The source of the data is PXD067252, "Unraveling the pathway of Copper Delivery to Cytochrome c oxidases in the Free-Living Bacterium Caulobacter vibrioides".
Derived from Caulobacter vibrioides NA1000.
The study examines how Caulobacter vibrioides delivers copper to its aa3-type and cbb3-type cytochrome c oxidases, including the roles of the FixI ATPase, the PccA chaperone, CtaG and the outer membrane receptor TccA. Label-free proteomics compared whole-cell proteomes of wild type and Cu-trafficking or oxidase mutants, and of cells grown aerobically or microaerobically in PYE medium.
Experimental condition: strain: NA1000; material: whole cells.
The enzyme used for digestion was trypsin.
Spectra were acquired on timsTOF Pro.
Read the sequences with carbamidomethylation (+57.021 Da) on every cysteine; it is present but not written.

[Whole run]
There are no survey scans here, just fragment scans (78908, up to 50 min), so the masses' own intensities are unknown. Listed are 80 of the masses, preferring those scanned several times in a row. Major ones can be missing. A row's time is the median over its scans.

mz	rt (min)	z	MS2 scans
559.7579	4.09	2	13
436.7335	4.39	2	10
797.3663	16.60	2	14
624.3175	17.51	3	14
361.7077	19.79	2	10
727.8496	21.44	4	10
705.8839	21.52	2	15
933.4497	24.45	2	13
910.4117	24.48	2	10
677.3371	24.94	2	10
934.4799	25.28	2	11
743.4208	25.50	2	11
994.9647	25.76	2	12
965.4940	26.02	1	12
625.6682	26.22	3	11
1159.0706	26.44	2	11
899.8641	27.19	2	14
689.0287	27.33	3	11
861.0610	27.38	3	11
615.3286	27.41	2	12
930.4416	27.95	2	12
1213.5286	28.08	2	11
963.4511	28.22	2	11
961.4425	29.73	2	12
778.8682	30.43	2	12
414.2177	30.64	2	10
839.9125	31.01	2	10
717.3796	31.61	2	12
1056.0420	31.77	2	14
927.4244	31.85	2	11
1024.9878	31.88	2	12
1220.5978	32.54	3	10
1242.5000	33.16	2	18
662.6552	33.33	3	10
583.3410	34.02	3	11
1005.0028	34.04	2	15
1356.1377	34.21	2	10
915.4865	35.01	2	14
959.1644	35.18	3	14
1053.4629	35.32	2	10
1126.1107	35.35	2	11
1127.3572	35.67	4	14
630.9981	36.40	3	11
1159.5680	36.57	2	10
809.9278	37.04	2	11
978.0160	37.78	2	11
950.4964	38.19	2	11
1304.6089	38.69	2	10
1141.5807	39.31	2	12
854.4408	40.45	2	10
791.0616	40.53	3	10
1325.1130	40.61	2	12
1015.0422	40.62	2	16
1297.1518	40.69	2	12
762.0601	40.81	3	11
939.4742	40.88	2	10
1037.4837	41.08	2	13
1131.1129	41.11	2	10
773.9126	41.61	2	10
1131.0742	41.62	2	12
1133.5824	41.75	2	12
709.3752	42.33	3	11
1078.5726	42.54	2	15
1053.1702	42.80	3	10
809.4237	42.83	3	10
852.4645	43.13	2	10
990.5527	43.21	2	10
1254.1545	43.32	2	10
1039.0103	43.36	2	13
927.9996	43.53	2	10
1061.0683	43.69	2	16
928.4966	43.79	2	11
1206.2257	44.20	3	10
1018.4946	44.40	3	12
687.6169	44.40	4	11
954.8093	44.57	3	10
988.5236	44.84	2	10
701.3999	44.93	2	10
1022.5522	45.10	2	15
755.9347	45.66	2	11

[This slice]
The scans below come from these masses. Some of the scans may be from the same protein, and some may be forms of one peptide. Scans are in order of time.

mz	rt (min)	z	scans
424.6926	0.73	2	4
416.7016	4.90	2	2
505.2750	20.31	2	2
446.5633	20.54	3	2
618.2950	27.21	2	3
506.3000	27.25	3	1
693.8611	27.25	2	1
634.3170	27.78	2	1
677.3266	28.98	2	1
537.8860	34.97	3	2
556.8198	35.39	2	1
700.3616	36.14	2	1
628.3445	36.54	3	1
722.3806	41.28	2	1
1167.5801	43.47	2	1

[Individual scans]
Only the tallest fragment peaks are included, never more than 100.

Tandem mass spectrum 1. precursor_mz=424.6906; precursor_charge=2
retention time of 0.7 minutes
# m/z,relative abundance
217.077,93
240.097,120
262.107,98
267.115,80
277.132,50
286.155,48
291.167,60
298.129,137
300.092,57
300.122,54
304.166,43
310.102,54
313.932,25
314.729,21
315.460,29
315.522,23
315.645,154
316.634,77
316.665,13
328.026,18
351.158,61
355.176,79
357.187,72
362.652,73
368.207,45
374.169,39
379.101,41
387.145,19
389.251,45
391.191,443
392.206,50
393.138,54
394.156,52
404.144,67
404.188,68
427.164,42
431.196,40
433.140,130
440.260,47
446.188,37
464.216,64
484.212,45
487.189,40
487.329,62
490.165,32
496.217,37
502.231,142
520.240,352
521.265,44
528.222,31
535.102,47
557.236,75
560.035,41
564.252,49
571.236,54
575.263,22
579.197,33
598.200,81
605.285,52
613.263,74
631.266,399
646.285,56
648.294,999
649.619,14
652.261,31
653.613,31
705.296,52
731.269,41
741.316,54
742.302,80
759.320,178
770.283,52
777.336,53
Putative IDs:
- AEQESER | almost certain, 99%
Source protein: DnaJ domain protein (CCNA_03105, A0A0H3CDY5)
Fragment ions:
648.294 y5+
391.191 y3+
631.266 y5-NH3+
520.240 y4+
759.320 y6-H2O+
315.645 y5-H2O++
502.231 y4-H2O+
777.336 y6+
286.155 y2-H2O+
304.166 y2+
374.169 y3-NH3+

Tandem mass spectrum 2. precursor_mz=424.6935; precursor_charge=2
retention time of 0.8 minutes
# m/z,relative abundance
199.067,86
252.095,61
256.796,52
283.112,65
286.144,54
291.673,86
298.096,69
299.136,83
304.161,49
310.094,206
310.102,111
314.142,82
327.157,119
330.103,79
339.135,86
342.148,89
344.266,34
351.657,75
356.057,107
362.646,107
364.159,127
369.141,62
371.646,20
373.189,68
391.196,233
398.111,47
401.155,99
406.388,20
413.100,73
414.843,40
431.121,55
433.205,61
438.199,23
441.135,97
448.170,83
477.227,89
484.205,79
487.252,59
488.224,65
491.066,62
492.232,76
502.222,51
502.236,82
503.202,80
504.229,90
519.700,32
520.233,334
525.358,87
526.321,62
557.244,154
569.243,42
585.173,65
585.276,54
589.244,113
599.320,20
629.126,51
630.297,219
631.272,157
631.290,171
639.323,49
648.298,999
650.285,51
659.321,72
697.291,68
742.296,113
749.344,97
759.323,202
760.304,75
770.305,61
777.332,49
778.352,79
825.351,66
The same precursor as scan 1 and at about the same time. Recurring here: that scan's y2+, y3+, y4+, y5+ and y6+.
Putative IDs:
- AEQESER | almost certain, 99%
Source protein: DnaJ domain protein (CCNA_03105, A0A0H3CDY5)
Fragment ions:
648.298 y5+
520.233 y4+
391.196 y3+
759.323 y6-H2O+
631.272 y5-NH3+
503.202 y4-NH3+
760.304 y6-NH3+
373.189 y3-H2O+
502.222 y4-H2O+
304.161 y2+
777.332 y6+

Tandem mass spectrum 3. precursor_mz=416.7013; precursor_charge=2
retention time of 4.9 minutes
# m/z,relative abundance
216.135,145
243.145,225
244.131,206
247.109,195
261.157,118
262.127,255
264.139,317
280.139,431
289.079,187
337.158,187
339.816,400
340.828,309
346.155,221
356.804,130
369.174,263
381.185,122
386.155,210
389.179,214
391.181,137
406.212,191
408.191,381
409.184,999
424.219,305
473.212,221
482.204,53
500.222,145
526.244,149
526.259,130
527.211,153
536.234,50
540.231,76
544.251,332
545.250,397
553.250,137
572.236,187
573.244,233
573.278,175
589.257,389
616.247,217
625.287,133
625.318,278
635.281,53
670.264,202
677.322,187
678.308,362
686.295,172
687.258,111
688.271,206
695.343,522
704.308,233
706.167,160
Putative IDs:
- HAAEYNK | almost certain, 98%
Source protein: DnaJ domain protein (CCNA_03105, A0A0H3CDY5)
Fragment ions:
409.184 b4+
695.343 y6+
280.139 b3+
408.191 parent-NH3++
678.308 y6-NH3+
544.251 a5+
424.219 y3+
262.127 b3-H2O+
243.145 y2-H2O+
244.131 y2-NH3+
406.212 y3-H2O+
572.236 b5+
677.322 y6-H2O+
686.295 b6+
261.157 y2+
536.234 y4-NH3+

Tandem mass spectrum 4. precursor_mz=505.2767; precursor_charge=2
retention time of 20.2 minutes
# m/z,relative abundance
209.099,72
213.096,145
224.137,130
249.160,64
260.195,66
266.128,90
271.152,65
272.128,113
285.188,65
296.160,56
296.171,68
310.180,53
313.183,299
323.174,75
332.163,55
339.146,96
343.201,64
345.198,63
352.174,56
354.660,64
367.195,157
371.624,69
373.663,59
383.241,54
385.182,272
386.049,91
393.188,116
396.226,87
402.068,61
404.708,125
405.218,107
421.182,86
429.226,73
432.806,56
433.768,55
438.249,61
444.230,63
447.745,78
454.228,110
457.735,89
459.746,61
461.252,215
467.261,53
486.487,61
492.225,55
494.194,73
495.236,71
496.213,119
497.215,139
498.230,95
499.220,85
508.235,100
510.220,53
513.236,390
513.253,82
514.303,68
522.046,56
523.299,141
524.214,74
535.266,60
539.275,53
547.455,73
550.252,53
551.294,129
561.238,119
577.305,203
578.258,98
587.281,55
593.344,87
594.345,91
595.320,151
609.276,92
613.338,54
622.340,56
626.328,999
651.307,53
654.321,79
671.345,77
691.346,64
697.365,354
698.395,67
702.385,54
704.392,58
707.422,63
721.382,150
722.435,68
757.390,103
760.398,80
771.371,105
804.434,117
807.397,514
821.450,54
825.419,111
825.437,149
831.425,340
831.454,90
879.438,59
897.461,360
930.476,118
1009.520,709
Putative IDs:
- LAQALQTAHG | almost certain, 99%
Source protein: TIGR02444 family protein (CCNA_03398, A0A0H3CC77)
Fragment ions:
626.328 y6+
807.397 y8-H2O+
513.236 y5+
697.365 y7+
313.183 b3+
385.182 y4+
367.195 b4-NH3+
213.096 y2+
404.708 y8-NH3++
496.213 y5-NH3+
825.419 y8+
495.236 y5-H2O+
285.188 a3+
879.438 y9-NH3+
296.160 b3-NH3+

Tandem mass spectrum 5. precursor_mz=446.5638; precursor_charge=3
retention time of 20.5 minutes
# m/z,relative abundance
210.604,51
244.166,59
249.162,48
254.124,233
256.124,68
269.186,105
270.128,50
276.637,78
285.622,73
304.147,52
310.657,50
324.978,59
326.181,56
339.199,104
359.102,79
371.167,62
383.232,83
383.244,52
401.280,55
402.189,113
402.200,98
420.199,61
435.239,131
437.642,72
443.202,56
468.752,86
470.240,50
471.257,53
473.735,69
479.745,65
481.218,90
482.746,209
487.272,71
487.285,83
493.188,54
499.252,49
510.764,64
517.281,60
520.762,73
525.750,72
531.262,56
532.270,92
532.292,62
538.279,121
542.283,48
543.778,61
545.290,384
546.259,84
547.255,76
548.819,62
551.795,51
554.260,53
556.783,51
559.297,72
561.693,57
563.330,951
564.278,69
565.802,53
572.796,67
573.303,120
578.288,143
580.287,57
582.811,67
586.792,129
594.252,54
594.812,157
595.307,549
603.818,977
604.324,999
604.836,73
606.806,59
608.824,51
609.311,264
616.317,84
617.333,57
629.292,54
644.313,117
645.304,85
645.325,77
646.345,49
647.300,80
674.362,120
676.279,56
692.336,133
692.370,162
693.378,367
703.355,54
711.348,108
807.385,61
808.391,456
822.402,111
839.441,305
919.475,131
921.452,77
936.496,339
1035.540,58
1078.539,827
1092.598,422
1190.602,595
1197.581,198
Putative IDs:
- MNRPFEYRPK | almost certain, 99%
Source protein: DnaJ domain protein (CCNA_03105, A0A0H3CDY5)
Fragment ions:
604.324 y9++ isotope
603.818 y9++
563.330 y4+
595.307 y9-NH3++
1092.598 y8+
936.496 y7+
839.441 y6+
692.370 y5+
594.812 y9-H2O++
919.475 y7-NH3+
538.279 y8-NH3++
674.362 y5-H2O+
402.189 b3+
822.402 y6-NH3+
468.752 y7++
244.166 y2+
629.292 b5-NH3+
383.244 y3-NH3+
499.252 b4+

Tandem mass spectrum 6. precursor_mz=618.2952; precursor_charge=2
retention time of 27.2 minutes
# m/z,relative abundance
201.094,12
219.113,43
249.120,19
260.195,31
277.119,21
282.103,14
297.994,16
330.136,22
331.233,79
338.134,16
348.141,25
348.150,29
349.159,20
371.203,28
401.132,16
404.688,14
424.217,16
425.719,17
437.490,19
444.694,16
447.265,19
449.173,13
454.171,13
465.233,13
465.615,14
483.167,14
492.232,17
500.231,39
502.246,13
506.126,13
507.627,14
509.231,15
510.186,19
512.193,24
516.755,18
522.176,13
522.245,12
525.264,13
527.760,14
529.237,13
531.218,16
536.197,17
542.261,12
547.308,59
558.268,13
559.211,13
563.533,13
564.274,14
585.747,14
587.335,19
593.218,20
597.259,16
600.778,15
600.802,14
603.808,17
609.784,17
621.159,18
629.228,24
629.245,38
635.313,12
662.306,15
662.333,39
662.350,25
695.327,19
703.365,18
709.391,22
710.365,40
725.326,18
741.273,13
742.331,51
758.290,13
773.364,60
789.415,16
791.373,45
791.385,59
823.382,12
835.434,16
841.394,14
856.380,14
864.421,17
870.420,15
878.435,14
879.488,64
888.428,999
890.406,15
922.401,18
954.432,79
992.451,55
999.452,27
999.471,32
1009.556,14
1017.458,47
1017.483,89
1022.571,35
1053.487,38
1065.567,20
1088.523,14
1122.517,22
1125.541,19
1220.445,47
Putative IDs:
- AFEQGYLDHR | more likely than not, 75%
Source protein: histidine kinase (CCNA_01352, A0A0H3C728), if the peptide is right
Fragment ions:
888.428 y7+
1017.483 y8+
791.373 b7-H2O+
219.113 b2+
500.231 y8-H2O++
999.471 y8-H2O+
348.150 b3+
703.365 y5+
609.784 parent-NH3++
870.420 y7-H2O+

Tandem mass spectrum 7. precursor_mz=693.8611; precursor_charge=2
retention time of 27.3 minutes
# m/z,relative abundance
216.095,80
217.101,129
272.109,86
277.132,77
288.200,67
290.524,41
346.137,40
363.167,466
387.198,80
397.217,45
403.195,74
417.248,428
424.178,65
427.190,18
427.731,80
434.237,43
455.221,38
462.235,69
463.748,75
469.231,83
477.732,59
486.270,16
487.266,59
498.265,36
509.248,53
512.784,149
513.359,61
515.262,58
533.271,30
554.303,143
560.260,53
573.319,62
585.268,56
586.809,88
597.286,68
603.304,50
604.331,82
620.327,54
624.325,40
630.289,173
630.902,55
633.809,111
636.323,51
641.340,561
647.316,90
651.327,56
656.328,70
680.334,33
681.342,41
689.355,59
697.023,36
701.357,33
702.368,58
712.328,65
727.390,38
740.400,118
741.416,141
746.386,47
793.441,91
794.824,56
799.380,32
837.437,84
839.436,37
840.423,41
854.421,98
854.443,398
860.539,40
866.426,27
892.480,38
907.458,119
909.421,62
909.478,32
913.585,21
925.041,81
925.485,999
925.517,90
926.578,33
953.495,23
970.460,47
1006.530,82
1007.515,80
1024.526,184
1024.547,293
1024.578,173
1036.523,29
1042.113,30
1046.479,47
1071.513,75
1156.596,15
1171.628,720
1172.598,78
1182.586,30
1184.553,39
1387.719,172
Putative IDs:
- SQFVANVSHEIR | almost certain, 99%
Source protein: histidine kinase (CCNA_03066, A0A0H3CC97)
Fragment ions:
925.485 y8+
1171.628 y10+
641.340 y5+
363.167 b3+
417.248 y3+
854.443 y7+
1024.547 y9+
630.289 b6-NH3+
512.784 y9++
554.303 y4+
907.458 y8-H2O+
740.400 y6+
647.316 b6+
837.437 y7-NH3+
1006.530 y9-H2O+
216.095 b2+
427.731 y7++
1007.515 y9-NH3+
462.235 b4+
288.200 y2+
515.262 b5-H2O+
746.386 b7+
970.460 b9+
434.237 a4+
346.137 b3-NH3+
533.271 b5+

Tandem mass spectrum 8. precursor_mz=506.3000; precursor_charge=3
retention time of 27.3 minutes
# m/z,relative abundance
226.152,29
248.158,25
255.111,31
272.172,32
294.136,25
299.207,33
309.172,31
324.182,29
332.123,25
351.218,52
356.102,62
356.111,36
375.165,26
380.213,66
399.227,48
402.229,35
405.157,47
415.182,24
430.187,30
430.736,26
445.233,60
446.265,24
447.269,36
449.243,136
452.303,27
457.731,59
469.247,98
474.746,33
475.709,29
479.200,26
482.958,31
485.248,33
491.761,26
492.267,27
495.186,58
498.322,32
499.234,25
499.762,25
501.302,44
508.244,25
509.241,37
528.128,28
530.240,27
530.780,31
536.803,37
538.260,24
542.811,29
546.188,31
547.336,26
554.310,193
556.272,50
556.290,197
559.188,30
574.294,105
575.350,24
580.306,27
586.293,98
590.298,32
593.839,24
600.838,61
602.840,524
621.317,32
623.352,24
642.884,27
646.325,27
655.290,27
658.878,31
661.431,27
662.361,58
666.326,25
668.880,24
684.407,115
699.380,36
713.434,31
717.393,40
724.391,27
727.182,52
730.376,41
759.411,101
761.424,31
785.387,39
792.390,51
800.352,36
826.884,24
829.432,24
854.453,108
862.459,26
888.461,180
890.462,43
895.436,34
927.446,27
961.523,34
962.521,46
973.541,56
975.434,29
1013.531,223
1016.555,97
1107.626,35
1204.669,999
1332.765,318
Putative IDs:
- ALKPPRPPVDEIGK | highly likely, 90%
Source protein: TIGR02444 family protein (CCNA_03398, A0A0H3CC77)
Fragment ions:
1204.669 y11+
602.840 y11++
1332.765 y12+
554.310 y10++
854.453 y8+
600.838 b11++
662.361 internal-PRPPVD
1107.626 y10+
402.229 y11+++
299.207 y3-H2O+
547.336 internal-PRPPV
415.182 internal-DEIG
446.265 y4+
593.839 y11-H2O++

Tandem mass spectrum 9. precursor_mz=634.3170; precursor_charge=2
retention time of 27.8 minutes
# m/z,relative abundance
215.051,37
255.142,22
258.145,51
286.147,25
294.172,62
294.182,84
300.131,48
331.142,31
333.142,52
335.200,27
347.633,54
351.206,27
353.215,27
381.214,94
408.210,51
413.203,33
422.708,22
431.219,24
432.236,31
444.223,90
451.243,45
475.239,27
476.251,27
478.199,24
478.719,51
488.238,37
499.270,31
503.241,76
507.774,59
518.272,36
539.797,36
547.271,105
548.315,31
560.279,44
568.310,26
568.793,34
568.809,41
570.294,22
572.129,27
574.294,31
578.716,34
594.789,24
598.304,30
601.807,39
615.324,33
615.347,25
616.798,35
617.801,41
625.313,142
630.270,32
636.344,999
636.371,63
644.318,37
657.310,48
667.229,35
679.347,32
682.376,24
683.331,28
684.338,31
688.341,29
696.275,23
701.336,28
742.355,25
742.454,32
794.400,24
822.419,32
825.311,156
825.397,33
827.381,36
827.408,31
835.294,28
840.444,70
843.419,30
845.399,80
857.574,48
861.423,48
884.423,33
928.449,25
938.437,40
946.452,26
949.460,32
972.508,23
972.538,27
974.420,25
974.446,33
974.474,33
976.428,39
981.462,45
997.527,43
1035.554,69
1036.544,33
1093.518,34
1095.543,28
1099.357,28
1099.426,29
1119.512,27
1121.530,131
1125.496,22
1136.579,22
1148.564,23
Putative IDs:
- MTGGRPTWSFK | almost certain, 99%
Source protein: DnaJ domain protein (CCNA_03105, A0A0H3CDY5)
Fragment ions:
625.313 parent-H2O++
1121.530 b10+
381.214 y3+
294.182 y2+
503.241 b5+
1035.554 y9+
478.719 b9-H2O++
560.279 y10-NH3++
518.272 y9++
568.793 y10++
1093.518 a10+
974.446 b9+
683.331 b7-H2O+
701.336 b7+
946.452 a9+
1136.579 y10+

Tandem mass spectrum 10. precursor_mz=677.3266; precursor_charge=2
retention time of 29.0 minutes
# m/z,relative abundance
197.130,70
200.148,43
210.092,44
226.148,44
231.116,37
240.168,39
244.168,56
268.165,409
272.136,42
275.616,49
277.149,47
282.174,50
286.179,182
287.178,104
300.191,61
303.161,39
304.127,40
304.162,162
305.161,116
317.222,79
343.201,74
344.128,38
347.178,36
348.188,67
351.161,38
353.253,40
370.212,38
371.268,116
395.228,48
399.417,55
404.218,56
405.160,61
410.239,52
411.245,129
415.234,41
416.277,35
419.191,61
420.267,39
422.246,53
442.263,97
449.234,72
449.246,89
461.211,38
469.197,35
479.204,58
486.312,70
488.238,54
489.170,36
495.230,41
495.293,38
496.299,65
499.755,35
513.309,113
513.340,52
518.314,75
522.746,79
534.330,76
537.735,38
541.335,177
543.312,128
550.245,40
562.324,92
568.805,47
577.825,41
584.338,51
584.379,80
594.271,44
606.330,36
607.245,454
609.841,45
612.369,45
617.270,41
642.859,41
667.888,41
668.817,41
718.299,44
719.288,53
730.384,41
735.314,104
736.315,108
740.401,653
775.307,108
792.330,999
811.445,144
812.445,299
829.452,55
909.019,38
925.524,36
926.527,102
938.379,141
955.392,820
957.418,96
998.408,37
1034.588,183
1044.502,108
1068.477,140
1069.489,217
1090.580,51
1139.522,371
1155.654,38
Putative IDs:
- ITALYGQGMDER | almost certain, 99%
Source protein: AraC-family transcriptional regulator (CCNA_03055, A0A0H3CBA1)
Fragment ions:
792.330 y7+
955.392 y8+
607.245 y5+
268.165 b3-H2O+
1139.522 y10+
286.179 b3+
304.162 y2+
938.379 y8-NH3+
1068.477 y9+
775.307 y7-NH3+
735.314 y6+
562.324 b5+
534.330 a5+
197.130 b2-H2O+
419.191 y3+
730.384 b7-NH3+
668.817 parent-NH3++
469.197 y8-H2O++
Further peaks fit a co-eluting peptide: VVTQLAPTPVGNR (2+, m/z 676.39): b3+ 300.191, b5+ 541.335, b6+ 612.369, y8+ 811.445

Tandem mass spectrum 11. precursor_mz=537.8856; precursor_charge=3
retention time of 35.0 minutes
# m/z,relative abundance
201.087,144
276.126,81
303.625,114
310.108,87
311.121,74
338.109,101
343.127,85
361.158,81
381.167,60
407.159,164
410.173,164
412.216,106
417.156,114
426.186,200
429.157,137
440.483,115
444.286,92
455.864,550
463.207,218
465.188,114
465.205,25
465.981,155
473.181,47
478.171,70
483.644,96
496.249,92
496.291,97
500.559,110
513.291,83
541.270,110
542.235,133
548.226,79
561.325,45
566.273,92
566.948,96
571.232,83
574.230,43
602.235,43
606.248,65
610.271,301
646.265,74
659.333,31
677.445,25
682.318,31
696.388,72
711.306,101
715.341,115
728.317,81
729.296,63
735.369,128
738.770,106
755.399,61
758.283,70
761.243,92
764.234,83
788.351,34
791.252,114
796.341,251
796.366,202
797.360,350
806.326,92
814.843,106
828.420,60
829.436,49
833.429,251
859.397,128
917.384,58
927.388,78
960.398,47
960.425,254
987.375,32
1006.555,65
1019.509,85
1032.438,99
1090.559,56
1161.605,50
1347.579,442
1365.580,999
Putative IDs:
- DMPGDHYWFCQR | highly likely, 90%
Source protein: DnaJ domain protein (CCNA_03105, A0A0H3CDY5)
Fragment ions:
1365.580 y10+
455.864 y10+++
1347.579 y10-H2O+
610.271 y4+
463.207 y3+
796.366 y5+
806.326 parent++
606.248 y8++
602.235 internal-DHYW

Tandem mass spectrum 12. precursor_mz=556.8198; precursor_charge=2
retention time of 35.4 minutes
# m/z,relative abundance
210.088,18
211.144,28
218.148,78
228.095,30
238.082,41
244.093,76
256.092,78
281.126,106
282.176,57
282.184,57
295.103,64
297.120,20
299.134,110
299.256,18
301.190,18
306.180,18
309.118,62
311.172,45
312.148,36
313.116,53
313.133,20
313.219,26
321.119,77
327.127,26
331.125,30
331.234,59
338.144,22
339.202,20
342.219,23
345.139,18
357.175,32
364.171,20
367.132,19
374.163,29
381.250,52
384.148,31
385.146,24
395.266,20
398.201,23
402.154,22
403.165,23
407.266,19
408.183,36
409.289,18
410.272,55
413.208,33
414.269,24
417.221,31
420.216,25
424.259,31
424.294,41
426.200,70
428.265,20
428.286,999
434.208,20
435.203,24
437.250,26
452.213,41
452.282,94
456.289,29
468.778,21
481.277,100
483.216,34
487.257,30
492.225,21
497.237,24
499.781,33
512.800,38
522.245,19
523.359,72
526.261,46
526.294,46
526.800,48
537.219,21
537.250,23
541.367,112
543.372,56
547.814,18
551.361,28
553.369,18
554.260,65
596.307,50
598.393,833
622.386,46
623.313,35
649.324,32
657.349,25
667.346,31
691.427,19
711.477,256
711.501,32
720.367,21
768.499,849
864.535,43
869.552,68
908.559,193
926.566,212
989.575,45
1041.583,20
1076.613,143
Putative IDs:
- ADGTGLGLPIAK | almost certain, 99%
Source protein: histidine kinase (CCNA_01352, A0A0H3C728)
Fragment ions:
428.286 y4+
768.499 y8+
598.393 y6+
711.477 y7+
926.566 y10+
908.559 y10-H2O+
541.367 y5+
218.148 y2+
244.093 b3+
869.552 y9+
554.260 b7-H2O+
331.234 y3+
381.250 internal-LGLP
667.346 b8-H2O+
384.148 b5-H2O+
331.125 internal-DGTG
211.144 internal-LP
327.127 b4-H2O+
497.237 b6-H2O+
1041.583 y11+
395.266 internal-LPIA
547.814 parent-H2O++
345.139 b4+

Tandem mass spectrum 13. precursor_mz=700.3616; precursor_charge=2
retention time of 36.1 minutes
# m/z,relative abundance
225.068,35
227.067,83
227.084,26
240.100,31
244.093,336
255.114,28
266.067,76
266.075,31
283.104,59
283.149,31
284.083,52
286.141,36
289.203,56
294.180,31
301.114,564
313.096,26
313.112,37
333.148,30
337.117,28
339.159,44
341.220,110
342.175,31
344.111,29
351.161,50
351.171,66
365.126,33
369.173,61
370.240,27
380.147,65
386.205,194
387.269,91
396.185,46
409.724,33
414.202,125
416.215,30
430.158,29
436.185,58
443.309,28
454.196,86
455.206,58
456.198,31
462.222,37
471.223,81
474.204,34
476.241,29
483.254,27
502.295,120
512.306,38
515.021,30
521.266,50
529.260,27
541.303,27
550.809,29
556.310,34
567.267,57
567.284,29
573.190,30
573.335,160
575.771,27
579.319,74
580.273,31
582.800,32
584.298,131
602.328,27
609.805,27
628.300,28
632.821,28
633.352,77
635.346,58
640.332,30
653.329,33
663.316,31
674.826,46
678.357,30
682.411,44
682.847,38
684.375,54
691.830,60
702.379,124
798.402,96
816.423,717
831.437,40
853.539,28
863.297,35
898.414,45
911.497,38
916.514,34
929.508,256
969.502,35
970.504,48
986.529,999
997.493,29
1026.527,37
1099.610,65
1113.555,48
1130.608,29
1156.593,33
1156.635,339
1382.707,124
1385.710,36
Putative IDs:
- DQGIGINEADLVR | almost certain, 99%
Source protein: histidine kinase (CCNA_01352, A0A0H3C728)
Fragment ions:
986.529 y9+
816.423 y7+
301.114 b3+
1156.635 y11+
244.093 b2+
929.508 y8+
386.205 a4+
573.335 y5+
584.298 b6+
414.202 b4+
702.379 y6+
502.295 y4+
341.220 internal-GIGI
798.402 y7-H2O+
387.269 y3+
454.196 b5-NH3+
227.067 b2-NH3+
471.223 b5+
1099.610 y10+
283.104 b3-H2O+
684.375 y6-H2O+
284.083 b3-NH3+
396.185 b4-H2O+
898.414 b9+
911.497 y8-H2O+
969.502 y9-NH3+
556.310 y5-NH3+
567.284 b6-NH3+
430.158 internal-NEAD
541.303 y10-H2O++
370.240 y3-NH3+

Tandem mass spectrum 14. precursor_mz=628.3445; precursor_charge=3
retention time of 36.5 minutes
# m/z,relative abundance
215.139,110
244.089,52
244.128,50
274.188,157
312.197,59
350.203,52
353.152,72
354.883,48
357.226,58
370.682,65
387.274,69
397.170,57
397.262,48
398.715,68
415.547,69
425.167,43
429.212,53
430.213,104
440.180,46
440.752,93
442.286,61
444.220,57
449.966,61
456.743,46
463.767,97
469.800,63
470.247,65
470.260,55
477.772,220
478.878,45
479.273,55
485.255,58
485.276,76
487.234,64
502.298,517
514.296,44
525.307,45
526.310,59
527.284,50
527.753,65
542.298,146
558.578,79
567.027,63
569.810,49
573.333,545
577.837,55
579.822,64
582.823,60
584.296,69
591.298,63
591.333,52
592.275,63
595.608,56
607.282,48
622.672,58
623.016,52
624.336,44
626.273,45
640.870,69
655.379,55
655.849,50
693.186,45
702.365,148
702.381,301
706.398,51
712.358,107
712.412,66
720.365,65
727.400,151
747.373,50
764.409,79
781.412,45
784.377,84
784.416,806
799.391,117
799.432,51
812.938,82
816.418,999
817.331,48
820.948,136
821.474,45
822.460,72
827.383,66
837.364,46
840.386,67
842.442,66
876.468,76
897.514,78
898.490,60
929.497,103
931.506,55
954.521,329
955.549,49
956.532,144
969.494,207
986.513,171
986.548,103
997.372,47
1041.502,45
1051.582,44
Against scan 13, this peptide measures about 483.30 Da heavier. The peaks in common include that scan's y3+, y4+, y5+, y6+, y7+, y8+ and y9+. Shifted by that mass: that scan's b2+ to 727.400 (b6+ here), b3+ to 784.416 (b7+ here), b4+ to 897.514 (b8+ here), b5+ to 954.521 (b9+ here).
Putative IDs:
- LEIKDQGIGINEADLVR | almost certain, 99%
Source protein: histidine kinase (CCNA_01352, A0A0H3C728)
Fragment ions:
816.418 y7+
784.416 b7+
573.333 y5+
502.298 y4+
954.521 b9+
702.381 y6+
477.772 b9++
969.494 y9-NH3+
986.513 y9+
274.188 y2+
727.400 b6+
820.948 y15++
799.391 y7-NH3+
215.139 a2+
929.497 y8+
764.409 y14++
897.514 b8+
485.276 y4-NH3+
876.468 y16-H2O++
387.274 y3+
582.823 b11-NH3++
485.255 y9-NH3++
622.672 parent-NH3+++
591.333 b11++
244.128 internal-KD
655.849 b12++
569.810 y11-H2O++
456.743 y8-NH3++
525.307 b10-H2O++

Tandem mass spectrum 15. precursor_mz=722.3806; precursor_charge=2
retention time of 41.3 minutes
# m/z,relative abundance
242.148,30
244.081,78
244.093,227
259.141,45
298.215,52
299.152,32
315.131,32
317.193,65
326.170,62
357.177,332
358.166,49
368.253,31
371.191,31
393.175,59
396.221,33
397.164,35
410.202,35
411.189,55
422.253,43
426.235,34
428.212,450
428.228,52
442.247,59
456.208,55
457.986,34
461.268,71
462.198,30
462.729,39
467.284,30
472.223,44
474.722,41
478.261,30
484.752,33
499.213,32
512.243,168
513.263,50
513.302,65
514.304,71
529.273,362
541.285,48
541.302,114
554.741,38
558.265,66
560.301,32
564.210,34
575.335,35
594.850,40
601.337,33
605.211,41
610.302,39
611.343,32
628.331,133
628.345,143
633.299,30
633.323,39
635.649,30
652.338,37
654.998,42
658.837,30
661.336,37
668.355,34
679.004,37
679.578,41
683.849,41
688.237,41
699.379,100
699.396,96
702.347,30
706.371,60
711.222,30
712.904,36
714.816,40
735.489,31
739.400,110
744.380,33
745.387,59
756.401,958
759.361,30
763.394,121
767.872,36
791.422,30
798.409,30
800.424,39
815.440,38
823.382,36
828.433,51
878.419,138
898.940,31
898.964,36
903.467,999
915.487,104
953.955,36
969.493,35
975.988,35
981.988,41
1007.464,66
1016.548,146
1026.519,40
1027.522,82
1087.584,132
Putative IDs:
- DQLALFGAVPDAAR | almost certain, 99%
Source protein: AraC-family transcriptional regulator (CCNA_03055, A0A0H3CBA1)
Fragment ions:
903.467 y9+
756.401 y8+
428.212 b4+
529.273 y5+
357.177 b3+
244.093 b2+
512.243 y5-NH3+
1016.548 y10+
628.345 y6+
1087.584 y11+
541.302 b5+
915.487 b9+
699.379 y7+
317.193 y3+
513.302 a5+
745.387 b7+
411.189 b4-NH3+
298.215 internal-LAL
410.202 b4-H2O+
242.148 internal-QL
798.409 b8-H2O+
Further peaks fit a co-eluting peptide: EPVLEDGMLTWR (2+, m/z 723.36): b3+ 326.170, y5+ 706.371, y6+ 763.394, y7+ 878.419, y8+ 1007.464

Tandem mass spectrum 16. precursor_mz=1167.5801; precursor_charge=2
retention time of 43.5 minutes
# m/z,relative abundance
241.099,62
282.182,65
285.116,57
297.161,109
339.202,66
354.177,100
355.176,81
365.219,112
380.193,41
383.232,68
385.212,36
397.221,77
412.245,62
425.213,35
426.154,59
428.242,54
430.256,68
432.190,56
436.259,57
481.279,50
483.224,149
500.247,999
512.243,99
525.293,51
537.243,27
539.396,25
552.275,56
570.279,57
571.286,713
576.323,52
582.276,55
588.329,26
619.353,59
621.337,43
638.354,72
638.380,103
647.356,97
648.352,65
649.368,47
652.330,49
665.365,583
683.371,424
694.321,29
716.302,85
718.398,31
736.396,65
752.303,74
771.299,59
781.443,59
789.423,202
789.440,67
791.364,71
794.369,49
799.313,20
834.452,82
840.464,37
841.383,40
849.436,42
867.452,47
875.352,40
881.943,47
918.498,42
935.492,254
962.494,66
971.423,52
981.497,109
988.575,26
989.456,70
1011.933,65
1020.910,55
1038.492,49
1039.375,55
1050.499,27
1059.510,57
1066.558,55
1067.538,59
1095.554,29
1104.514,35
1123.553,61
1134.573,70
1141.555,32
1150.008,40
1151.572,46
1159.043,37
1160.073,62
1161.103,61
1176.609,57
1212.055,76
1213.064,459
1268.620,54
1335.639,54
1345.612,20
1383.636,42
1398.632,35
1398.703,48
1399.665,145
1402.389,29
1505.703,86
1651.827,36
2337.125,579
Putative IDs: not identified

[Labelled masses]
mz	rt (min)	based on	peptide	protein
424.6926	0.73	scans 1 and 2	AEQESER	DnaJ domain protein (A0A0H3CDY5)
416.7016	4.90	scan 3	HAAEYNK	DnaJ domain protein (A0A0H3CDY5)
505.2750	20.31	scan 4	LAQALQTAHG	TIGR02444 family protein (A0A0H3CC77)
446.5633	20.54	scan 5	MNRPFEYRPK	DnaJ domain protein (A0A0H3CDY5)
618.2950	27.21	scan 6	AFEQGYLDHR (uncertain)	histidine kinase (A0A0H3C728), if the peptide is right
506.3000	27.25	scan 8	ALKPPRPPVDEIGK	TIGR02444 family protein (A0A0H3CC77)
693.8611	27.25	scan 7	SQFVANVSHEIR	histidine kinase (A0A0H3CC97)
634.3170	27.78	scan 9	MTGGRPTWSFK	DnaJ domain protein (A0A0H3CDY5)
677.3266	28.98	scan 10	ITALYGQGMDER	AraC-family transcriptional regulator (A0A0H3CBA1)
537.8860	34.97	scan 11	DMPGDHYWFCQR	DnaJ domain protein (A0A0H3CDY5)
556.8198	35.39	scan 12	ADGTGLGLPIAK	histidine kinase (A0A0H3C728)
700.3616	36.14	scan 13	DQGIGINEADLVR	histidine kinase (A0A0H3C728)
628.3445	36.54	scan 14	LEIKDQGIGINEADLVR	histidine kinase (A0A0H3C728)
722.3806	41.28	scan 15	DQLALFGAVPDAAR	AraC-family transcriptional regulator (A0A0H3CBA1)
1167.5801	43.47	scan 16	unassigned	-

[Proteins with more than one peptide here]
- Scans 1, 2, 3, 5, 9 and 11: 5 peptides of DnaJ domain protein (CCNA_03105, A0A0H3CDY5). These scans cover residues 1-10, 58-76 and 91-108 of its 216 residues.
- Scans 4 and 8: 2 peptides of TIGR02444 family protein (CCNA_03398, A0A0H3CC77). These scans cover residues 103-116 and 174-183 of its 183 residues.
- Scans 10 and 15: 2 peptides of AraC-family transcriptional regulator (CCNA_03055, A0A0H3CBA1). These scans cover residues 127-140 and 204-215 of its 226 residues.
- Scans 12, 13 and 14: 3 peptides of histidine kinase (CCNA_01352, A0A0H3C728). These scans cover residues 462-478 and 494-505 of its 543 residues. Scan 6 may belong here too.